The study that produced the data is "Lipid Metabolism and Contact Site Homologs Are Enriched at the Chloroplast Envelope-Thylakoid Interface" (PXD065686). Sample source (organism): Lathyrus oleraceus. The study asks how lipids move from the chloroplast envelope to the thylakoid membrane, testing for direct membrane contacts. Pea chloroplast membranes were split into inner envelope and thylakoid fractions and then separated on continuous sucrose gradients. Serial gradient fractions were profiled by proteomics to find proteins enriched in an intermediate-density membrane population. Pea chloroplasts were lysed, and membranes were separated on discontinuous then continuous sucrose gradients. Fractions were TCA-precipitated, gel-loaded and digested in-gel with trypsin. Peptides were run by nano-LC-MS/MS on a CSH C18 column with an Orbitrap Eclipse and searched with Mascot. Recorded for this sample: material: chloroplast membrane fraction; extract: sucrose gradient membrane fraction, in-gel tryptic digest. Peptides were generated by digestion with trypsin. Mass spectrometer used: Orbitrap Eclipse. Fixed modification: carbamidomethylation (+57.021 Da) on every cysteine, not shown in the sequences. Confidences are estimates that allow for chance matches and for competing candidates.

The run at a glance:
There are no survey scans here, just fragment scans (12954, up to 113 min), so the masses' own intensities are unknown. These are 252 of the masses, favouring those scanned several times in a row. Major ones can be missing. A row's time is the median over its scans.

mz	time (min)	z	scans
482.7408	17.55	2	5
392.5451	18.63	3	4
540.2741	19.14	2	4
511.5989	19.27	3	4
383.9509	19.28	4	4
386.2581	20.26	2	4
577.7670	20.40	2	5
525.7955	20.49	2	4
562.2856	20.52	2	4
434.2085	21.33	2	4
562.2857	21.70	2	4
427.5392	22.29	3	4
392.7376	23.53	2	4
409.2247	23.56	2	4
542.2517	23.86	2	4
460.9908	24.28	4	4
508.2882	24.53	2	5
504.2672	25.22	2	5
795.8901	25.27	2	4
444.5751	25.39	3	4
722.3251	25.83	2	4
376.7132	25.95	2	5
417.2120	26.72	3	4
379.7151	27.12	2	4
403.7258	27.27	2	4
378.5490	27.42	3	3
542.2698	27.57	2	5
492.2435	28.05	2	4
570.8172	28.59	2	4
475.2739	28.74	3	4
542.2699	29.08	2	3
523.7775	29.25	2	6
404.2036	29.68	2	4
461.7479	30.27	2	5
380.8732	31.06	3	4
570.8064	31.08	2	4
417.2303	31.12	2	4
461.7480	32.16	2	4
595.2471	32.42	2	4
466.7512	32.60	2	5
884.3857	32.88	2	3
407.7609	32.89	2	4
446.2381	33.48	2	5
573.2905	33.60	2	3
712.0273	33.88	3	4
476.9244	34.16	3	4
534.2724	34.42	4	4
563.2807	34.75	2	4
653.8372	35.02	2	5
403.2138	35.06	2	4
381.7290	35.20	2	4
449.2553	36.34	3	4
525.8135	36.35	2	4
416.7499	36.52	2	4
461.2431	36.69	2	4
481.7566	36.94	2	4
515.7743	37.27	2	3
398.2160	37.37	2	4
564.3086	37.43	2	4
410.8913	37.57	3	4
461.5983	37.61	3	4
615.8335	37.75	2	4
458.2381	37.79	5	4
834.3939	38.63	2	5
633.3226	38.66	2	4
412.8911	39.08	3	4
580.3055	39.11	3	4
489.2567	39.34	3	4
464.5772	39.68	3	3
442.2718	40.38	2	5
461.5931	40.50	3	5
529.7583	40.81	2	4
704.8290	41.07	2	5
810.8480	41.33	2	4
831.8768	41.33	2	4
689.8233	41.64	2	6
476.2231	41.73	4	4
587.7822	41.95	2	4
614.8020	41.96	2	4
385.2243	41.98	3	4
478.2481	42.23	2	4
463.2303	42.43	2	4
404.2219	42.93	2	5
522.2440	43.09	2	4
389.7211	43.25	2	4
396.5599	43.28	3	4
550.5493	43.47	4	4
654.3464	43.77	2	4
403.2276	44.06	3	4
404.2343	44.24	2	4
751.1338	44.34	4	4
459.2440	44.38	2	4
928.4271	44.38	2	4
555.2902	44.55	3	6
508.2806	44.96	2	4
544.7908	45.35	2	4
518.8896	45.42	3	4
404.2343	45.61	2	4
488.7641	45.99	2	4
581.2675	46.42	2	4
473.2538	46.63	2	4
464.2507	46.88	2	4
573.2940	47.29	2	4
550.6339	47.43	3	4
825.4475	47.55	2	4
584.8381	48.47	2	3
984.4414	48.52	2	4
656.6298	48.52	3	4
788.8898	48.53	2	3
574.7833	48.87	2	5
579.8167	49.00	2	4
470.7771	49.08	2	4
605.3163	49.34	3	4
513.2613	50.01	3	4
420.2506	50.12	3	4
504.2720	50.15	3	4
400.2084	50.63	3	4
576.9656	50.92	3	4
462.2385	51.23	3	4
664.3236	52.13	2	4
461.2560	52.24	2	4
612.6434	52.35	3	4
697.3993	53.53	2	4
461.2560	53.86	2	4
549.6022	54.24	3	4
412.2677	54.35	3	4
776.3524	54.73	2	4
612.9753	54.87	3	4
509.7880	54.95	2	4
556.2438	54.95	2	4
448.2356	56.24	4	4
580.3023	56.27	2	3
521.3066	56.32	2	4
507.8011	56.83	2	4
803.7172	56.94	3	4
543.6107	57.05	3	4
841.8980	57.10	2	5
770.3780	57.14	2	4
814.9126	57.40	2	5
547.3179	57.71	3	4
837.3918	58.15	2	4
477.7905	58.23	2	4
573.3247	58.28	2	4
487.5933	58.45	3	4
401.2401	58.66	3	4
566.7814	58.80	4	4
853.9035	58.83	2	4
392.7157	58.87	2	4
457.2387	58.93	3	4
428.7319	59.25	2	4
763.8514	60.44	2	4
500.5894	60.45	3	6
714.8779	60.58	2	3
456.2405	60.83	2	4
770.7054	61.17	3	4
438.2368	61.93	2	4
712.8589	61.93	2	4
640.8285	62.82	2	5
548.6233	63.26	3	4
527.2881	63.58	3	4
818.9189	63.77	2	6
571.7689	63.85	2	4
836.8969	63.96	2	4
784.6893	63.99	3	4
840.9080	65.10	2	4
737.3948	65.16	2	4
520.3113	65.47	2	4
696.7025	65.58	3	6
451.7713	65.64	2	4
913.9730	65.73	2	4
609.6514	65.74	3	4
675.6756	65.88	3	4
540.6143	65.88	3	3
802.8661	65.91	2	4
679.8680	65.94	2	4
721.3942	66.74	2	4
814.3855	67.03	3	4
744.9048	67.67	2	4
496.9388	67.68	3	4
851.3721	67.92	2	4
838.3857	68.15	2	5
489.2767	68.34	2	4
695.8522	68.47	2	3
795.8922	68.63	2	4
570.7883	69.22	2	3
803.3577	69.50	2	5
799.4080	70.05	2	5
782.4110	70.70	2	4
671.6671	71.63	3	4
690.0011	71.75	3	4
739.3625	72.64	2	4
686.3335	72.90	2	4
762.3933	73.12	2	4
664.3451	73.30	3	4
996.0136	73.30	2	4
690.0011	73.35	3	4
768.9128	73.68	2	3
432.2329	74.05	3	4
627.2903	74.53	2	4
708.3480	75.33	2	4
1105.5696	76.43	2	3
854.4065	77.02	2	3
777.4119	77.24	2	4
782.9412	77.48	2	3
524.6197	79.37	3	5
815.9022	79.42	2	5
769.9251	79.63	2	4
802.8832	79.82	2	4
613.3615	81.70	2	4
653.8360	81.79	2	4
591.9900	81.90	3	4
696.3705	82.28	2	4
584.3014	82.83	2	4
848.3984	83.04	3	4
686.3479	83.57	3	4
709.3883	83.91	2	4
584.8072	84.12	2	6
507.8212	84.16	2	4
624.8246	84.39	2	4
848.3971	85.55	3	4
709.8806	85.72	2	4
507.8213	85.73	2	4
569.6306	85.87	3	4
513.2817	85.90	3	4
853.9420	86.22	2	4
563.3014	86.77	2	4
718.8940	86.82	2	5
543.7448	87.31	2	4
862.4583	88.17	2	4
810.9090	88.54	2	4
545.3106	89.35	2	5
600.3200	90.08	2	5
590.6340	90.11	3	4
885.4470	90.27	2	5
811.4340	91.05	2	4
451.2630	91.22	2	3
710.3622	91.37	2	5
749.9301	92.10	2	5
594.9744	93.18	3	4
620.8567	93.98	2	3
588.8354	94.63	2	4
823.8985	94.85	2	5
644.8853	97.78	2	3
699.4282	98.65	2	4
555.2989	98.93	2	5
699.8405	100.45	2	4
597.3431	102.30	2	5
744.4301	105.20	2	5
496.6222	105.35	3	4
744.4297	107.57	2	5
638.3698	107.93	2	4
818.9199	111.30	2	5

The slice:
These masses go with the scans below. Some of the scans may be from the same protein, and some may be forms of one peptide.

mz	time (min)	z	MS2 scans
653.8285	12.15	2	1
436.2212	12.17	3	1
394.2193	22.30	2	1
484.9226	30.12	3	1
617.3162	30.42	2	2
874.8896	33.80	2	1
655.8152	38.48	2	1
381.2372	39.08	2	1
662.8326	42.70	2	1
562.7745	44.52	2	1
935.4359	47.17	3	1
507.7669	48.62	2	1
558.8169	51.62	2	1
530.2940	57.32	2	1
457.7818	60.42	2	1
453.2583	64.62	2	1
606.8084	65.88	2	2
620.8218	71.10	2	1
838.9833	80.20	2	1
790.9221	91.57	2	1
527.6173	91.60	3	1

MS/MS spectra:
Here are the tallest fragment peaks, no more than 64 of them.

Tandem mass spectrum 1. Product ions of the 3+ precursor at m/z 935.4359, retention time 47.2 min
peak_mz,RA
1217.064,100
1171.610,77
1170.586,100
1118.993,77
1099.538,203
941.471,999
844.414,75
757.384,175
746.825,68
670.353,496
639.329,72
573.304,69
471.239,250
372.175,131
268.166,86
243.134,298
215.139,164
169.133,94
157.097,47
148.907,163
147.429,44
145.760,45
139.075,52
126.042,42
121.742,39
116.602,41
Peak labels: y6 (573.304); y7 (670.353); y8 (757.384); y9 (844.414); y10 (941.471); y10++ (471.239); y12 (1099.538); y13 (1170.586); y23++ (1118.993); y25++ (1217.064); b2 (243.134); b3 (372.175); b6 (639.329); a2 (215.139); internal PVA (268.166)
Assignment: IEEPVASDSKSDDNFAGTPSSPPGANSK, strong, 90%
Source protein: Uncharacterized protein (KIW84_051591, A0A9D4WMH7)

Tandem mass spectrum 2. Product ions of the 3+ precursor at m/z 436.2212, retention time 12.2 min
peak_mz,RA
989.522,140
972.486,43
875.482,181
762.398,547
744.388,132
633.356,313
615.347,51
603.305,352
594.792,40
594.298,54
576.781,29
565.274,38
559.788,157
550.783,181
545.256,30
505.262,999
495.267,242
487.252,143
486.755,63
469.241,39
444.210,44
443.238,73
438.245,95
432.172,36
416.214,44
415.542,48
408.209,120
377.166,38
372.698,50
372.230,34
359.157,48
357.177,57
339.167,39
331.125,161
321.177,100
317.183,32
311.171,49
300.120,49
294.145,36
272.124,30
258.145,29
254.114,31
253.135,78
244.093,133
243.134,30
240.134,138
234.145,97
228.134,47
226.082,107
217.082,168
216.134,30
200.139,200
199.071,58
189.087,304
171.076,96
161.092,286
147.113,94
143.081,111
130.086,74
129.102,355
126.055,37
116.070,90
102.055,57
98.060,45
Peak labels: y1 (147.113); y2 (234.145); y3 (321.177); y3++ (161.092); y4 (408.209); y5 (505.262); y5++ (253.135); y6 (633.356); y6++ (317.183); y7 (762.398); y8 (875.482); y8++ (438.245); y9 (989.522); y9++ (495.267); y10++ (559.788); y11++ (603.305); b2 (189.087); b4 (432.172); b5 (545.256); y1-H2O (129.102); y1-NH3 (130.086); y2-H2O (216.134); y5-H2O (487.252); y6-H2O (615.347); y7-H2O (744.388); y7-H2O++ (372.698); y9-NH3++ (486.755); y10-H2O++ (550.783); y11-H2O++ (594.298); y11-NH3++ (594.792); b2-H2O (171.076); b3-H2O (300.120); internal SE-H2O (199.071); internal NI-CO (200.139); internal SE (217.082); internal EN-H2O (226.082); internal NI (228.134); internal EK-H2O (240.134); internal IE (243.134); internal EN (244.093); internal PSS-H2O (254.114); internal EK (258.145); internal PSS (272.124); internal SEN (331.125); internal ENI-H2O (339.167); internal ENI (357.177); internal PSSS (359.157); internal SENI (444.210); immonium E (102.055)
Assignment: TSENIEKPSSSK, very strong, 99%
Source protein: Protein RETICULATA-RELATED 1, chloroplastic (KIW84_056920, A0A9D5ALS9)

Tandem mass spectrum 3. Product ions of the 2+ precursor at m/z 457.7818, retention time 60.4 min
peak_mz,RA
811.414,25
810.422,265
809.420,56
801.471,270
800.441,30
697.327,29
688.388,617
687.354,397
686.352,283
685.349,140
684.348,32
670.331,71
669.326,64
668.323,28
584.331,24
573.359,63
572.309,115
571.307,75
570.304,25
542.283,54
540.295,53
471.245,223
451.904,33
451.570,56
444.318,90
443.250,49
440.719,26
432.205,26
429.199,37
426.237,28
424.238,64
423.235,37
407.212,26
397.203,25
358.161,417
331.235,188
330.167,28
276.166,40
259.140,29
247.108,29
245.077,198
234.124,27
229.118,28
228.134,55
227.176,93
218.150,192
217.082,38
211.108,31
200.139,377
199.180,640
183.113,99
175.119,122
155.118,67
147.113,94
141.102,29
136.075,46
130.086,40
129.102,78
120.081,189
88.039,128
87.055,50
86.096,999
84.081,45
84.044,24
Peak labels: y1 (147.113); y2 (218.150); y3 (331.235); y4 (444.318); y5 (573.359); y6 (688.388); y7 (801.471); b2 (227.176); b4 (471.245); b5 (584.331); y1-H2O (129.102); y1-NH3 (130.086); y2-H2O (200.139); a2 (199.180); a4 (443.250); internal DE-CO (217.082); internal LD (229.118); internal DE (245.077); internal LDE (358.161); immonium E-H2O (84.044); immonium K-NH3 (84.081); immonium L/I (86.096); immonium D (88.039)
Assignment: LLDEIIAK, very strong, 99%
Source protein: Uncharacterized protein (KIW84_010165, A0A9D4YJA7)

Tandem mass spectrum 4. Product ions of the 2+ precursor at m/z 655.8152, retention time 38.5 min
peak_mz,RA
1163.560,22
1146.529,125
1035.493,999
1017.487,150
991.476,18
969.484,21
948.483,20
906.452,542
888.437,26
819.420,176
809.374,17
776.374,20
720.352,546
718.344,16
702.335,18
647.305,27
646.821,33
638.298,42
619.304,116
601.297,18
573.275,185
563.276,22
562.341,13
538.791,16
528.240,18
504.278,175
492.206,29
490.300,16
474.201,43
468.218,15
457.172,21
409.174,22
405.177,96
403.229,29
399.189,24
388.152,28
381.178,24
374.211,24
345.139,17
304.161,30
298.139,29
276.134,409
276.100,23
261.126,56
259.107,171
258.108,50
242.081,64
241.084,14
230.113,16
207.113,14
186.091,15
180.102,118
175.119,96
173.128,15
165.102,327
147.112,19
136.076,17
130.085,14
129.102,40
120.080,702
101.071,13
Peak labels: y1 (175.119); y2 (304.161); y3 (403.229); y4 (504.278); y5 (619.304); y6 (720.352); y7 (819.420); y8 (906.452); y9 (1035.493); y10 (1163.560); b2 (276.134); b3 (405.177); b4 (492.206); y5-H2O (601.297); y6-H2O (702.335); y8-H2O (888.437); y9-H2O (1017.487); y10-NH3 (1146.529); b2-NH3 (259.107); b3-NH3 (388.152); b4-H2O (474.201); p-NH3++ (647.305); internal QE-CO (230.113); internal QE (258.108); internal QES (345.139); immonium Q (101.071); immonium F (120.080)
Assignment: FQESVTDTVER, very strong, 99%
Source protein: argininosuccinate lyase (KIW84_051596, A0A9D5AG87)

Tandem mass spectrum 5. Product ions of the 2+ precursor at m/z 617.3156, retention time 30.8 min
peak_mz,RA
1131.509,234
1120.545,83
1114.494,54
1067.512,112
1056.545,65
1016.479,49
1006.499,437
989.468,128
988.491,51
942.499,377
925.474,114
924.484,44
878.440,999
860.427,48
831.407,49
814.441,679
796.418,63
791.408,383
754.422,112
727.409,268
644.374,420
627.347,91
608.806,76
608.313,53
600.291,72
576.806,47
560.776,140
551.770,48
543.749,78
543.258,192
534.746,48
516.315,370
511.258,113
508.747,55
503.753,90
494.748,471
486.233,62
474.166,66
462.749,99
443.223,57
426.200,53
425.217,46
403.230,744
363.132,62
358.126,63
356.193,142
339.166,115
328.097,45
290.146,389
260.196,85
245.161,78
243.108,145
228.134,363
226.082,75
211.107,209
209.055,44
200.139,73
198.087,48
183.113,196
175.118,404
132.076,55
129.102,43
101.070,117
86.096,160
Peak labels: y1 (175.118); y2 (290.146); y3 (403.230); y4 (516.315); y5 (644.374); y6 (791.408); y7 (878.440); y8 (1006.499); y8++ (503.753); y9 (1120.545); y9++ (560.776); b2 (228.134); b3 (356.193); b4 (443.223); b7 (831.407); y5-NH3 (627.347); y6-CH4SO (727.409); y7-CH4SO (814.441); y7-H2O (860.427); y8-CH4SO (942.499); y8-H2O (988.491); y8-NH3 (989.468); y8-H2O++ (494.748); y9-CH4SO (1056.545); y9-H2O++ (551.770); b2-NH3 (211.107); b3-NH3 (339.166); b4-H2O (425.217); b4-NH3 (426.200); a2 (200.139); p-H2O++ (608.313); p-NH3++ (608.806); internal NQ (243.108); internal QSM(ox) (363.132); immonium L/I (86.096); immonium Q (101.070)
Assignment: LNQSM(ox)QILDR, very strong, 99%
Source protein: Uncharacterized protein (KIW84_010165, A0A9D4YJA7)

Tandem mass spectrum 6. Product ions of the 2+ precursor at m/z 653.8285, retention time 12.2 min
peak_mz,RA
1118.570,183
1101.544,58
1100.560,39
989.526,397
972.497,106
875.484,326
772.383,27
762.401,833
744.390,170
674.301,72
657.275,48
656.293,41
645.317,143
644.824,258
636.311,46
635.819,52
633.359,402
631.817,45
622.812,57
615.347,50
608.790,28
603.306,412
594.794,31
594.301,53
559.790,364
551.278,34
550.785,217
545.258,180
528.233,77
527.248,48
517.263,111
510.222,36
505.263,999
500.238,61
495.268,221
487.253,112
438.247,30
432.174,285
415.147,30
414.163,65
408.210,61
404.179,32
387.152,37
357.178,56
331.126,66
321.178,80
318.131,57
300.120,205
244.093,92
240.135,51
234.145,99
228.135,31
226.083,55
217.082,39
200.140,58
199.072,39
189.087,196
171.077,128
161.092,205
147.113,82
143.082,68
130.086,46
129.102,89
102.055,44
Same neutral mass as scan 2, at another charge and at about the same time. The peaks in common include scan 2's y6, y7, y8, y8++, y9, y9++, y10++ and y11++.
Peak labels: y1 (147.113); y2 (234.145); y3 (321.178); y4 (408.210); y5 (505.263); y6 (633.359); y7 (762.401); y8 (875.484); y8++ (438.247); y9 (989.526); y9++ (495.268); y10 (1118.570); y10++ (559.790); y11++ (603.306); b2 (189.087); b3 (318.131); b4 (432.174); b5 (545.258); b6 (674.301); y1-H2O (129.102); y1-NH3 (130.086); y5-H2O (487.253); y6-H2O (615.347); y7-H2O (744.390); y9-NH3 (972.497); y10-H2O (1100.560); y10-NH3 (1101.544); y10-H2O++ (550.785); y10-NH3++ (551.278); y11-H2O++ (594.301); y11-NH3++ (594.794); b2-H2O (171.077); b3-H2O (300.120); b4-H2O (414.163); b4-NH3 (415.147); b5-H2O (527.248); b5-NH3 (528.233); b6-H2O (656.293); b6-NH3 (657.275); a2 (161.092); a4 (404.179); a5 (517.263); p-H2O++ (644.824); p-NH3++ (645.317); internal SE-H2O (199.072); internal NI-CO (200.140); internal SE (217.082); internal EN-H2O (226.083); internal NI (228.135); internal EN (244.093); internal SEN (331.126); internal ENI (357.178); immonium E (102.055)
Assignment: TSENIEKPSSSK, very strong, 99%
Source protein: Protein RETICULATA-RELATED 1, chloroplastic (KIW84_056920, A0A9D5ALS9)

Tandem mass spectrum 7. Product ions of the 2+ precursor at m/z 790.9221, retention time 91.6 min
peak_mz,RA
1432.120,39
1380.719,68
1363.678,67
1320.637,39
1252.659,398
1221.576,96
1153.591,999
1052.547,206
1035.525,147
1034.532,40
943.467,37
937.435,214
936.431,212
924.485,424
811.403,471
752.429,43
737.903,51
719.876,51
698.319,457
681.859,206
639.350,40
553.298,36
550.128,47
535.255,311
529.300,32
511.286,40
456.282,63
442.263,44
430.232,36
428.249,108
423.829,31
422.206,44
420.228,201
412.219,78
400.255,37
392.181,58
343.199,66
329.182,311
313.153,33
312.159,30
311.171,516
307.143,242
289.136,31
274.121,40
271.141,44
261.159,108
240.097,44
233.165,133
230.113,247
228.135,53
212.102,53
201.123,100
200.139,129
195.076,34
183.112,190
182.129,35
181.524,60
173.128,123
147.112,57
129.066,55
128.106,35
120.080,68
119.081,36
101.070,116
Peak labels: y1 (147.112); y2 (307.143); y3 (420.228); y4 (535.255); y5 (698.319); y6 (811.403); y7 (924.485); y8 (1052.547); y9 (1153.591); y10 (1252.659); y11 (1380.719); b2 (201.123); b3 (329.182); b4 (428.249); b5 (529.300); y8-H2O (1034.532); y8-NH3 (1035.525); y11-H2O++ (681.859); b2-H2O (183.112); b3-H2O (311.171); b3-NH3 (312.159); b5-H2O (511.286); b6-H2O (639.350); b7-H2O (752.429); a2 (173.128); a4 (400.255); internal QV-CO (200.139); internal TQ-H2O (212.102); internal QV (228.135); internal TQ (230.113); internal LC (274.121); internal TQL (343.199); internal LYD (392.181); internal TQVT (430.232); internal VTQL (442.263); internal TQLL (456.282); immonium Q (101.070)
Assignment: VTQVTQLLYDLCK, very strong, 99%
Source protein: Uncharacterized protein (KIW84_010165, A0A9D4YJA7)

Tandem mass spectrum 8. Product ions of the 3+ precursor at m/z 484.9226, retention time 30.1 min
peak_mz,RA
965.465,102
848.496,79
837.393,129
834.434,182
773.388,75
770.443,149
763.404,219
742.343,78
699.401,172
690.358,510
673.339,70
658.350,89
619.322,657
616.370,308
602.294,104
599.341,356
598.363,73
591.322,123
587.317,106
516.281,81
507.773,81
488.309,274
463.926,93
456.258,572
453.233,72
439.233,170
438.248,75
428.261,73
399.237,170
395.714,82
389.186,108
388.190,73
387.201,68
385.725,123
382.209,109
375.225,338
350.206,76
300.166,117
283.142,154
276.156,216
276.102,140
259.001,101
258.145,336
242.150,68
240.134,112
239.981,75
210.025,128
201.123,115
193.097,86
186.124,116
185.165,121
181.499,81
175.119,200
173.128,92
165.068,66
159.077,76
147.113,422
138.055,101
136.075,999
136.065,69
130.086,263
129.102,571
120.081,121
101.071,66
Peak labels: y1 (147.113); y2 (276.156); y3 (375.225); y4 (488.309); y5 (616.370); y6 (763.404); y6++ (382.209); y7 (834.434); b2 (186.124); b3 (300.166); b4 (399.237); b5 (456.258); b6 (619.322); b7 (690.358); b8 (837.393); b9 (965.465); y1-H2O (129.102); y1-NH3 (130.086); y2-H2O (258.145); y5-H2O (598.363); y5-NH3 (599.341); y6-CH4SO (699.401); y6-CH4SO++ (350.206); y7-CH4SO (770.443); b3-NH3 (283.142); b5-H2O (438.248); b5-NH3 (439.233); b6-NH3 (602.294); b7-NH3 (673.339); a5 (428.261); internal QL (242.150); internal M(ox)Q (276.102); internal M(ox)QL (389.186); immonium Q (101.071); immonium Y (136.075)
Assignment: KGNVGYAM(ox)QLVEK, very strong, 99%
Source protein: Uncharacterized protein (KIW84_010165, A0A9D4YJA7)

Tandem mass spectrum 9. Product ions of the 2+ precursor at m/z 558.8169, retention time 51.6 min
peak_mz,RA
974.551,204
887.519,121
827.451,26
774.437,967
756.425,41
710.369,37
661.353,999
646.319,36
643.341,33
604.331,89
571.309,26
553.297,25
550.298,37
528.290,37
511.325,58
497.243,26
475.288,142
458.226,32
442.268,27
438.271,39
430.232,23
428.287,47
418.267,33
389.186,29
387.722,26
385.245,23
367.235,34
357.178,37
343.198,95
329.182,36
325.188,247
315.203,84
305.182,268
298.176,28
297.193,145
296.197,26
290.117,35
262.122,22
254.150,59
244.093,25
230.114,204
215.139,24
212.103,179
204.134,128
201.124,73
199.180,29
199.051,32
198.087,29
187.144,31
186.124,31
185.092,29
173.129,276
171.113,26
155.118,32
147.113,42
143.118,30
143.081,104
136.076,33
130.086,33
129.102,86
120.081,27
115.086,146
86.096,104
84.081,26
Peak labels: y1 (147.113); y2 (204.134); y3 (305.182); y4 (418.267); y5 (475.288); y6 (604.331); y7 (661.353); y8 (774.437); y8++ (387.722); y9 (887.519); y10 (974.551); b2 (143.081); b3 (230.114); b4 (343.198); y1-H2O (129.102); y1-NH3 (130.086); y2-H2O (186.124); y7-H2O (643.341); y8-H2O (756.425); b3-H2O (212.103); b4-H2O (325.188); b5-H2O (438.271); a2 (115.086); a4 (315.203); internal LG-CO (143.118); internal LG (171.113); internal SI-CO (173.129); internal IT-CO (187.144); internal SI (201.124); internal IT (215.139); internal GEG (244.093); internal GITG (329.182); internal LGEG (357.178); internal ASIL (385.245); immonium K-NH3 (84.081); immonium L/I (86.096)
Assignment: AASILGEGITGK, very strong, 99%
Source protein: Photosystem II 22 kDa protein, chloroplastic (KIW84_052636, A0A0N7BU01)

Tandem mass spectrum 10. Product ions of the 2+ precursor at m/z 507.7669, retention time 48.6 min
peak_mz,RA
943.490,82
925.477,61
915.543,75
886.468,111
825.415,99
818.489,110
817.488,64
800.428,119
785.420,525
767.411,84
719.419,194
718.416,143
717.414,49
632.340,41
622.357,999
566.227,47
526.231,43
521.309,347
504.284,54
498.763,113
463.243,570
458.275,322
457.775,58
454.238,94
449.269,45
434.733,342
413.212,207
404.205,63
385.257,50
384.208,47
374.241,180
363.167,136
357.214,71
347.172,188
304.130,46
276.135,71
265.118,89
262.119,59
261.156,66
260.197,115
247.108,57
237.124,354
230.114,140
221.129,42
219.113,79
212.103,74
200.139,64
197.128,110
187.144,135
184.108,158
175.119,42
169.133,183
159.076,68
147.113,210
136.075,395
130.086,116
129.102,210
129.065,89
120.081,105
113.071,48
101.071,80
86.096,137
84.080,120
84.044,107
Peak labels: y1 (147.113); y2 (260.197); y3 (374.241); y4 (521.309); y4++ (261.156); y5 (622.357); y6 (785.420); y7 (886.468); y8 (943.490); b2 (129.065); b3 (230.114); y1-H2O (129.102); y1-NH3 (130.086); y3-NH3 (357.214); y4-NH3 (504.284); y6-H2O (767.411); y6-H2O++ (384.208); y7-H2O++ (434.733); y8-H2O (925.477); y8-H2O++ (463.243); b3-H2O (212.103); a2 (101.071); p-H2O++ (498.763); internal GT (159.076); internal TY-CO (237.124); internal TY-H2O (247.108); internal FN (262.119); internal TY (265.118); internal TFN (363.167); internal YTFN (526.231); immonium K-NH3 (84.080); immonium L/I (86.096); immonium F (120.081); immonium Y (136.075)
Assignment: AGTYTFNLK, very strong, 99%
Source protein: DNA-directed RNA polymerase subunit beta'' (rpoC2, P12227)

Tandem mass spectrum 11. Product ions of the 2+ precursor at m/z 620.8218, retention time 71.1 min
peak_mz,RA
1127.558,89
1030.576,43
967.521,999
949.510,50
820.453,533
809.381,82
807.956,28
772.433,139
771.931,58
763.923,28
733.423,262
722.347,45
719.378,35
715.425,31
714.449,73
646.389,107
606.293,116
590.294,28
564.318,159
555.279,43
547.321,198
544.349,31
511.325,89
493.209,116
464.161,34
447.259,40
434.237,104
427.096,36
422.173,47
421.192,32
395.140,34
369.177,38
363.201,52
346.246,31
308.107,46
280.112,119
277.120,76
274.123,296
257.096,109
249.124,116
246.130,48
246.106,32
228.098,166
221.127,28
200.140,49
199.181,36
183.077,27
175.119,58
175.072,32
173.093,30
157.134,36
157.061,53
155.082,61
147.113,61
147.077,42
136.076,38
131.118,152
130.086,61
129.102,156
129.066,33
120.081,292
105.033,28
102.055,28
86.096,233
Peak labels: y1 (175.119); y3 (363.201); y4 (434.237); y5 (547.321); y6 (646.389); y7 (733.423); y8 (820.453); y9 (967.521); y10 (1127.558); b2 (274.123); b3 (421.192); y9-H2O (949.510); y10-H2O++ (555.279); a2 (246.130); internal SS-CO (147.077); internal SS-H2O (157.061); internal SS (175.072); internal CF-CO (280.112); internal CF (308.107); internal CFS (395.140); immonium L/I (86.096); immonium F (120.081)
Assignment: ICFSSVLASTR, very strong, 99%
Source protein: Uncharacterized protein (KIW84_010165, A0A9D4YJA7)

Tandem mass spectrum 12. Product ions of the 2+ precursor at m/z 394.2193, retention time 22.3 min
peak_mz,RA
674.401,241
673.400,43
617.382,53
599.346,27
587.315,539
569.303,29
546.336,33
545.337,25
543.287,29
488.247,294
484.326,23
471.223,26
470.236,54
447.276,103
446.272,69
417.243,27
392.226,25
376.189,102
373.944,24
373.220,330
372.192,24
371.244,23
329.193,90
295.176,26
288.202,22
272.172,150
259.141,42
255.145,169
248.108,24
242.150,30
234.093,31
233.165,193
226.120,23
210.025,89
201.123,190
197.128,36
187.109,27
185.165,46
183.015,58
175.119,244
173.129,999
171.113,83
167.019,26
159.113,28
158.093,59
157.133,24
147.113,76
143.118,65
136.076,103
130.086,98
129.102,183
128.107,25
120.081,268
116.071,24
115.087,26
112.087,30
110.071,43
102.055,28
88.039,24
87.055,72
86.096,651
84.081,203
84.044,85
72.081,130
Peak labels: y1 (175.119); y2 (272.172); y3 (373.220); y4 (488.247); y5 (587.315); b2 (201.123); y1-NH3 (158.093); y2-NH3 (255.145); y4-H2O (470.236); y4-NH3 (471.223); y5-H2O (569.303); a2 (173.129); immonium V (72.081); immonium L/I (86.096); immonium D (88.039); immonium R-NH3 (112.087)
Assignment: SLVDTPR, very strong, 99%
Source protein: PORR domain-containing protein (KIW84_030158, A0A9D5AYY2)
Probable second peptide in the scan: IGAVAVTR (2+, m/z 393.75): b2 (171.113); b3 (242.150); y4 (446.272); y5 (545.337); y7 (673.400)

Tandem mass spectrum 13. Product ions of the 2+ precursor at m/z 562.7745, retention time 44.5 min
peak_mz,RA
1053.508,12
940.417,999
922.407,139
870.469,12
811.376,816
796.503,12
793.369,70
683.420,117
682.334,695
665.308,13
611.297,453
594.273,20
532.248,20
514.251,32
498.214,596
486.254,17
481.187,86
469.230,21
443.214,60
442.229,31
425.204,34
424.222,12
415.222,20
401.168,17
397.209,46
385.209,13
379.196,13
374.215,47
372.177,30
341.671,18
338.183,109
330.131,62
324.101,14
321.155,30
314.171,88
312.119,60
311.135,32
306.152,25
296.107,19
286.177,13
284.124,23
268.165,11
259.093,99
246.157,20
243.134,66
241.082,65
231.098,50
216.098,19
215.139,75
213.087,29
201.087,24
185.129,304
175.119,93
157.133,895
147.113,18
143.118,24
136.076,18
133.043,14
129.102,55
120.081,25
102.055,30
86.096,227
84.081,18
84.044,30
Peak labels: y1 (175.119); y2 (338.183); y3 (498.214); y4 (611.297); y4++ (306.152); y5 (682.334); y5++ (341.671); y6 (811.376); y7 (940.417); y8 (1053.508); b2 (185.129); b3 (314.171); b4 (443.214); b5 (514.251); y2-NH3 (321.155); y3-NH3 (481.187); y4-NH3 (594.273); y5-NH3 (665.308); y6-H2O (793.369); y7-H2O (922.407); b4-H2O (425.204); a2 (157.133); a3 (286.177); a4 (415.222); a5 (486.254); internal EA (201.087); internal LE-CO (215.139); internal EE-CO (231.098); internal EE-H2O (241.082); internal LE (243.134); internal EE (259.093); internal CY-CO (296.107); internal EEA-H2O (312.119); internal CY (324.101); internal EEA (330.131); internal LEE (372.177); immonium E-H2O (84.044); immonium L/I (86.096); immonium E (102.055); immonium C(cam) (133.043); immonium Y (136.076)
Assignment: ALEEAICYR, very strong, 99%
Source protein: DNA-directed RNA polymerase subunit beta'' (rpoC2, P12227)

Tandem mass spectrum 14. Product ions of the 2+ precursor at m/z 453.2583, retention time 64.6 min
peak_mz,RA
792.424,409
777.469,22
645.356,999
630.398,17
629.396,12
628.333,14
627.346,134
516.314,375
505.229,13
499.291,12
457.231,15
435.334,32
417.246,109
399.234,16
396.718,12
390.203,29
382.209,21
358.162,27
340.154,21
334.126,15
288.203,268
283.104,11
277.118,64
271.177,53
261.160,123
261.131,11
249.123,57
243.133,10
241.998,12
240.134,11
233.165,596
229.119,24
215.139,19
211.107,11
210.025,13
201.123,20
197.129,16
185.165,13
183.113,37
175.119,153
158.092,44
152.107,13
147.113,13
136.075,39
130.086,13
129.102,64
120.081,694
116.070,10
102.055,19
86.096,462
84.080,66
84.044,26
Peak labels: y1 (175.119); y2 (288.203); y3 (417.246); y4 (516.314); y5 (645.356); y6 (792.424); y6++ (396.718); b2 (261.160); b3 (390.203); y1-NH3 (158.092); y2-NH3 (271.177); y3-H2O (399.234); y4-NH3 (499.291); y5-H2O (627.346); y5-NH3 (628.333); a2 (233.165); internal EV-CO (201.123); internal EV-H2O (211.107); internal EI-CO (215.139); internal EV (229.119); internal EI (243.133); internal FE-CO (249.123); internal FE (277.118); internal EVE (358.162); internal FEVE (505.229); immonium E-H2O (84.044); immonium L/I (86.096); immonium E (102.055); immonium F (120.081)
Assignment: LFEVEIR, very strong, 99%
Source protein: DNA-directed RNA polymerase subunit beta'' (rpoC2, P12227)

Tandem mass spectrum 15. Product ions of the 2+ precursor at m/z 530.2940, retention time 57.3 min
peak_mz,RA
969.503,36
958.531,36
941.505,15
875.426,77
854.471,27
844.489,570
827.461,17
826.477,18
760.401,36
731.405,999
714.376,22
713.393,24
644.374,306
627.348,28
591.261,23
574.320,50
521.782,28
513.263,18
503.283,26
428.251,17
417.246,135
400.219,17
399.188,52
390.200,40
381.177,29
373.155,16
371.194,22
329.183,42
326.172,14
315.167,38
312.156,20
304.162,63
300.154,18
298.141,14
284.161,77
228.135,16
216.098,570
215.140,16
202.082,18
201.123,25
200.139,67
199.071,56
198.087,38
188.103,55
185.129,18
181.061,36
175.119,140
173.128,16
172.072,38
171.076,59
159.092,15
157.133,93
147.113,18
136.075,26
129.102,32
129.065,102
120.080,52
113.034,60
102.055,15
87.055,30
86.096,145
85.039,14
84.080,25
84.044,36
Peak labels: y1 (175.119); y2 (304.162); y3 (417.246); y5 (644.374); y6 (731.405); y7 (844.489); y8 (958.531); b2 (216.098); b3 (329.183); y3-NH3 (400.219); y5-NH3 (627.348); y6-H2O (713.393); y6-NH3 (714.376); y7-H2O (826.477); y7-NH3 (827.461); y8-NH3 (941.505); b2-H2O (198.087); b2-NH3 (199.071); b3-NH3 (312.156); b4-NH3 (399.188); a2 (188.103); p-NH3++ (521.782); internal IS-CO (173.128); internal NI-CO (200.139); internal IS (201.123); internal SN (202.082); internal NI (228.135); internal NIS (315.167); internal ISNL (428.251); immonium E-H2O (84.044); immonium L/I (86.096); immonium N (87.055); immonium E (102.055)
Assignment: TNISNLLER, very strong, 99%
Source protein: DNA-directed RNA polymerase subunit beta'' (rpoC2, P12227)
Probable second peptide in the scan: ALDWAINEK (2+, m/z 530.28): y1 (147.113); b2 (185.129); b3 (300.154); y3 (390.200); y4 (503.283); y5 (574.320); y6 (760.401); y7 (875.426)

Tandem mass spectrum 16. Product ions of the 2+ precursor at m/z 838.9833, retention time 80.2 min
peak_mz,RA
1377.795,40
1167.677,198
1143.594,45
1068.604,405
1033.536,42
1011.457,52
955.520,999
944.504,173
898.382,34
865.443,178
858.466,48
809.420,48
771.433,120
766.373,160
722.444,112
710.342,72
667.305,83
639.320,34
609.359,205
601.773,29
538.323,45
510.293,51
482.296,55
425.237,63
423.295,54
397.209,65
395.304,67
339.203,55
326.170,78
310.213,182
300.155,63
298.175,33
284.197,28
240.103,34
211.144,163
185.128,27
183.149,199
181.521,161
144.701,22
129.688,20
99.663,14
Peak labels: y7 (771.433); y8 (858.466); y9 (955.520); y10 (1068.604); y11 (1167.677); b2 (185.128); b3 (300.155); b4 (397.209); b5 (510.293); b6 (609.359); b7 (722.444); a5 (482.296); internal PI-CO (183.149); internal PI (211.144); internal LPS (298.175); internal PIV (310.213); internal LDP (326.170); internal PIVL (423.295); internal DPIV (425.237)
Assignment: ALDPIVLPSPNSQVVK, very strong, 99%
Source protein: Uncharacterized protein (KIW84_051591, A0A9D4WMH7)

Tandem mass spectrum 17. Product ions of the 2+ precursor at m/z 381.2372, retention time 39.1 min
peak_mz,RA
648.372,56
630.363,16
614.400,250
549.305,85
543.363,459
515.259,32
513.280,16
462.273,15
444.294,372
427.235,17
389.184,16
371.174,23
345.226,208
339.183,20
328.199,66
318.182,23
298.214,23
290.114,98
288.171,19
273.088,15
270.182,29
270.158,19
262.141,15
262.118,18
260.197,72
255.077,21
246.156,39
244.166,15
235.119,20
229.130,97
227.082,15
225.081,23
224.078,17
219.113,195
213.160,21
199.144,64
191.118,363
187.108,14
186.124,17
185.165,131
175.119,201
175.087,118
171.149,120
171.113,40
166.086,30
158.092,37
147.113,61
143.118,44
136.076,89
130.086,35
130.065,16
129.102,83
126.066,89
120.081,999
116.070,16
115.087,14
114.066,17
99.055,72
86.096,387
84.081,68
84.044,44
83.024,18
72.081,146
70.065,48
Peak labels: y1 (175.119); y2 (246.156); y3 (345.226); y4 (444.294); y5 (543.363); y6 (614.400); b2 (219.113); b3 (318.182); y1-NH3 (158.092); y2-NH3 (229.130); y3-NH3 (328.199); a2 (191.118); internal AV-CO (143.118); internal AV (171.113); internal VV-CO (171.149); internal VV (199.144); internal AVV (270.182); internal VVV (298.214); immonium V (72.081); immonium F (120.081)
Assignment: FAVVVAR, very strong, 99%
Source protein: 6,7-dimethyl-8-ribityllumazine synthase (KIW84_072245, A0A9D4ZWX6)

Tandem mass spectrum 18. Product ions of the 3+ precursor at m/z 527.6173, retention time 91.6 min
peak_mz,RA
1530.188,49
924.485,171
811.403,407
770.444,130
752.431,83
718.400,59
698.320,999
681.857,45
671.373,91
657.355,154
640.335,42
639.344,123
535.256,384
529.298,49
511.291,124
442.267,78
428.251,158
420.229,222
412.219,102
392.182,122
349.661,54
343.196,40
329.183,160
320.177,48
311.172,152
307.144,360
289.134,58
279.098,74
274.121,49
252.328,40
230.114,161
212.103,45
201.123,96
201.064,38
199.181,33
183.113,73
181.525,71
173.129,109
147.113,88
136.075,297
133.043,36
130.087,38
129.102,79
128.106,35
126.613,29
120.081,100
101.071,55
The same neutral mass as scan 7, in a different charge state and at about the same time. Shared peaks include that scan's b5, y1, y2, y3, y4, y5, y6 and y7.
Peak labels: y1 (147.113); y2 (307.144); y3 (420.229); y4 (535.256); y5 (698.320); y5++ (349.661); y6 (811.403); y7 (924.485); b2 (201.123); b3 (329.183); b4 (428.251); b5 (529.298); b6 (657.355); b7 (770.444); y1-H2O (129.102); y1-NH3 (130.087); y2-H2O (289.134); y11-H2O++ (681.857); b2-H2O (183.113); b3-H2O (311.172); b5-H2O (511.291); b6-H2O (639.344); b6-NH3 (640.335); b7-H2O (752.431); a2 (173.129); internal TQ-H2O (212.103); internal TQ (230.114); internal LC (274.121); internal YD (279.098); internal TQL (343.196); internal LYD (392.182); internal VTQL (442.267); immonium Q (101.071); immonium C(cam) (133.043); immonium Y (136.075)
Assignment: VTQVTQLLYDLCK, very strong, 99%
Source protein: Uncharacterized protein (KIW84_010165, A0A9D4YJA7)

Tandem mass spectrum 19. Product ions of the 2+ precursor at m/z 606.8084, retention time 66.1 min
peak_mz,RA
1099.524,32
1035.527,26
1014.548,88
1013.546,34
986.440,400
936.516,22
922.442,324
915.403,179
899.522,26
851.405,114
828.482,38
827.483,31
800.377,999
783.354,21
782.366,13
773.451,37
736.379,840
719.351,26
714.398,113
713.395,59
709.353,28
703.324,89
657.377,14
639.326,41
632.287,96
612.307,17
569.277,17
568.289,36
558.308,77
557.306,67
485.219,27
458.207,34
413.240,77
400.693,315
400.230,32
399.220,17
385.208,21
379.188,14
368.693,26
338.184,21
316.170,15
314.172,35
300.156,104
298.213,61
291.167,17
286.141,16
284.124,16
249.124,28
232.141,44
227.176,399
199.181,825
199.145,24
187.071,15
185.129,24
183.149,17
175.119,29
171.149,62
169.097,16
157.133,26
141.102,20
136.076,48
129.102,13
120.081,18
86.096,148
Peak labels: y1 (175.119); y2 (338.184); y3 (485.219); y4 (632.287); y5 (703.324); y6 (800.377); y6++ (400.693); y7 (915.403); y7++ (458.207); y8 (986.440); y9 (1099.524); b2 (227.176); b3 (298.213); b4 (413.240); y4-CH4SO (568.289); y5-CH4SO (639.326); y6-CH4SO (736.379); y6-NH3 (783.354); y6-CH4SO++ (368.693); y7-CH4SO (851.405); y8-CH4SO (922.442); y9-CH4SO (1035.527); a2 (199.181); internal PA-CO (141.102); internal LA-CO (157.133); internal PA (169.097); internal LA (185.129); internal AD (187.071); internal ADP (284.124); internal LAD (300.156); immonium L/I (86.096); immonium F (120.081); immonium Y (136.076)
Assignment: LLADPAFM(ox)YR, very strong, 99%
Source protein: Protein RETICULATA-RELATED 1, chloroplastic (KIW84_056920, A0A9D5ALS9)
Probable second peptide in the scan: VVDALGVPIDGR (2+, m/z 605.84): b2 (199.145); y2 (232.141); b3 (314.172); b4 (385.208); y5 (557.306); y7 (713.395)

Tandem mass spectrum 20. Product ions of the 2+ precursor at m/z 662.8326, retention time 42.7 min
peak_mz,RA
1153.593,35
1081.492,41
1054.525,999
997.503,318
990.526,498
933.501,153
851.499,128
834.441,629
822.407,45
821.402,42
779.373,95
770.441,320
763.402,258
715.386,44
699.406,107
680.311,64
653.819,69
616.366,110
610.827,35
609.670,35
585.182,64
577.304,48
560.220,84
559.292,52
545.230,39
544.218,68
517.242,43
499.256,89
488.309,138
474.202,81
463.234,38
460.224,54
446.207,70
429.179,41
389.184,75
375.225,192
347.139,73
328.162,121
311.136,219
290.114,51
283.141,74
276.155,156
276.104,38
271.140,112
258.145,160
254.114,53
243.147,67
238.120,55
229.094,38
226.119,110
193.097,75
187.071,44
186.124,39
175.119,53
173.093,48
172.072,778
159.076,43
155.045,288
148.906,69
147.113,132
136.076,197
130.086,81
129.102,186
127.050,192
Compared with scan 8, this peptide measures about 128.10 Da lighter. The peaks in common include scan 8's y1, y2, y3, y4, y5, y6 and y7. Moved by the same mass: that scan's b3 to 172.072 (b2 here), b4 to 271.140 (b3 here), b5 to 328.162 (b4 here).
Peak labels: y1 (147.113); y2 (276.155); y3 (375.225); y4 (488.309); y5 (616.366); y6 (763.402); y7 (834.441); y8 (997.503); y8++ (499.256); y9 (1054.525); y10 (1153.593); y10++ (577.304); b2 (172.072); b3 (271.140); b4 (328.162); y1-H2O (129.102); y1-NH3 (130.086); y2-H2O (258.145); y6-CH4SO (699.406); y7-CH4SO (770.441); y8-CH4SO (933.501); y9-CH4SO (990.526); b2-NH3 (155.045); b3-NH3 (254.114); b4-NH3 (311.136); b5-NH3 (474.202); a3 (243.147); internal M(ox)Q (276.104); internal AM(ox)Q (347.139); internal M(ox)QL (389.184); internal AM(ox)QL (460.224); immonium Y (136.076)
Assignment: GNVGYAM(ox)QLVEK, very strong, 99%
Source protein: Uncharacterized protein (KIW84_010165, A0A9D4YJA7)

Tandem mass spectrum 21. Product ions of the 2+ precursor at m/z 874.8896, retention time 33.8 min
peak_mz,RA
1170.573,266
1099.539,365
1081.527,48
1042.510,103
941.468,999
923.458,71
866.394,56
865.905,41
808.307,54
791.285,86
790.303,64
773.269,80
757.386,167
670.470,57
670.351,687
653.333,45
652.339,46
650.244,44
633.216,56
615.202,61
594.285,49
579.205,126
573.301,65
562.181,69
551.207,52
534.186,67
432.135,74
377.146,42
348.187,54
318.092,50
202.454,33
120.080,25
Compared with scan 1, the neutral mass is about 1055.52 Da lighter. Recurring here: that scan's y6, y7, y8, y10, y12 and y13.
Peak labels: y3 (348.187); y6 (573.301); y7 (670.351); y8 (757.386); y10 (941.468); y11 (1042.510); y12 (1099.539); y13 (1170.573); b3 (318.092); b4 (432.135); b5 (579.205); b6 (650.244); b8 (808.307); y7-H2O (652.339); y7-NH3 (653.333); y10-H2O (923.458); y12-H2O (1081.527); b5-NH3 (562.181); b6-NH3 (633.216); b8-H2O (790.303); b8-NH3 (791.285); a5 (551.207); internal DNF (377.146); immonium F (120.080)
Assignment: SDDNFAGTPSSPPGANSK, very strong, 99%
Source protein: Uncharacterized protein (KIW84_051591, A0A9D4WMH7)

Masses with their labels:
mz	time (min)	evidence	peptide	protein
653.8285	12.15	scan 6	TSENIEKPSSSK	Protein RETICULATA-RELATED 1, chloroplastic (A0A9D5ALS9)
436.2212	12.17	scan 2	TSENIEKPSSSK	Protein RETICULATA-RELATED 1, chloroplastic (A0A9D5ALS9)
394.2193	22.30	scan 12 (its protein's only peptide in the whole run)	SLVDTPR	PORR domain-containing protein (A0A9D5AYY2) (rests on one peptide)
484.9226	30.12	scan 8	KGNVGYAM(ox)QLVEK	Uncharacterized protein (A0A9D4YJA7)
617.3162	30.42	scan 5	LNQSM(ox)QILDR	Uncharacterized protein (A0A9D4YJA7)
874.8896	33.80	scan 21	SDDNFAGTPSSPPGANSK	Uncharacterized protein (A0A9D4WMH7)
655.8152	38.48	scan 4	FQESVTDTVER	argininosuccinate lyase (A0A9D5AG87)
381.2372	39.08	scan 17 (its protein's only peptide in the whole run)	FAVVVAR	6,7-dimethyl-8-ribityllumazine synthase (A0A9D4ZWX6) (rests on one peptide)
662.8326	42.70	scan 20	GNVGYAM(ox)QLVEK	Uncharacterized protein (A0A9D4YJA7)
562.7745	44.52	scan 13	ALEEAICYR	rpoC2
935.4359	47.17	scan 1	IEEPVASDSKSDDNFAGTPSSPPGANSK	Uncharacterized protein (A0A9D4WMH7)
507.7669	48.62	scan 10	AGTYTFNLK	rpoC2
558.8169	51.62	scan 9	AASILGEGITGK	Photosystem II 22 kDa protein, chloroplastic (A0A0N7BU01)
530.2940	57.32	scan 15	TNISNLLER	rpoC2
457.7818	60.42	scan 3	LLDEIIAK	Uncharacterized protein (A0A9D4YJA7)
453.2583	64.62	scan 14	LFEVEIR	rpoC2
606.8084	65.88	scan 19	LLADPAFM(ox)YR	Protein RETICULATA-RELATED 1, chloroplastic (A0A9D5ALS9)
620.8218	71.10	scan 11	ICFSSVLASTR	Uncharacterized protein (A0A9D4YJA7)
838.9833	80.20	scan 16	ALDPIVLPSPNSQVVK	Uncharacterized protein (A0A9D4WMH7)
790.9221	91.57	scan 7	VTQVTQLLYDLCK	Uncharacterized protein (A0A9D4YJA7)
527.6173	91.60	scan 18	VTQVTQLLYDLCK	Uncharacterized protein (A0A9D4YJA7)

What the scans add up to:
- Scans 1, 16 and 21: 3 peptides of Uncharacterized protein (KIW84_051591, A0A9D4WMH7). These scans cover residues 187-202 and 531-558 of its 687 residues.
- Scans 2, 6 and 19: 2 peptides of Protein RETICULATA-RELATED 1, chloroplastic (KIW84_056920, A0A9D5ALS9). These scans cover residues 242-251 and 466-477 of its 526 residues.
- Scans 3, 5, 7, 8, 11, 18 and 20: 6 peptides of Uncharacterized protein (KIW84_010165, A0A9D4YJA7). These scans cover residues 43-53, 101-113, 149-161, 187-196 and 228-235 of its 571 residues.
- Scans 10, 13, 14 and 15: 4 peptides of DNA-directed RNA polymerase subunit beta'' (rpoC2, P12227). These scans cover residues 221-229, 304-312, 1049-1057 and 1138-1144 of its 1163 residues.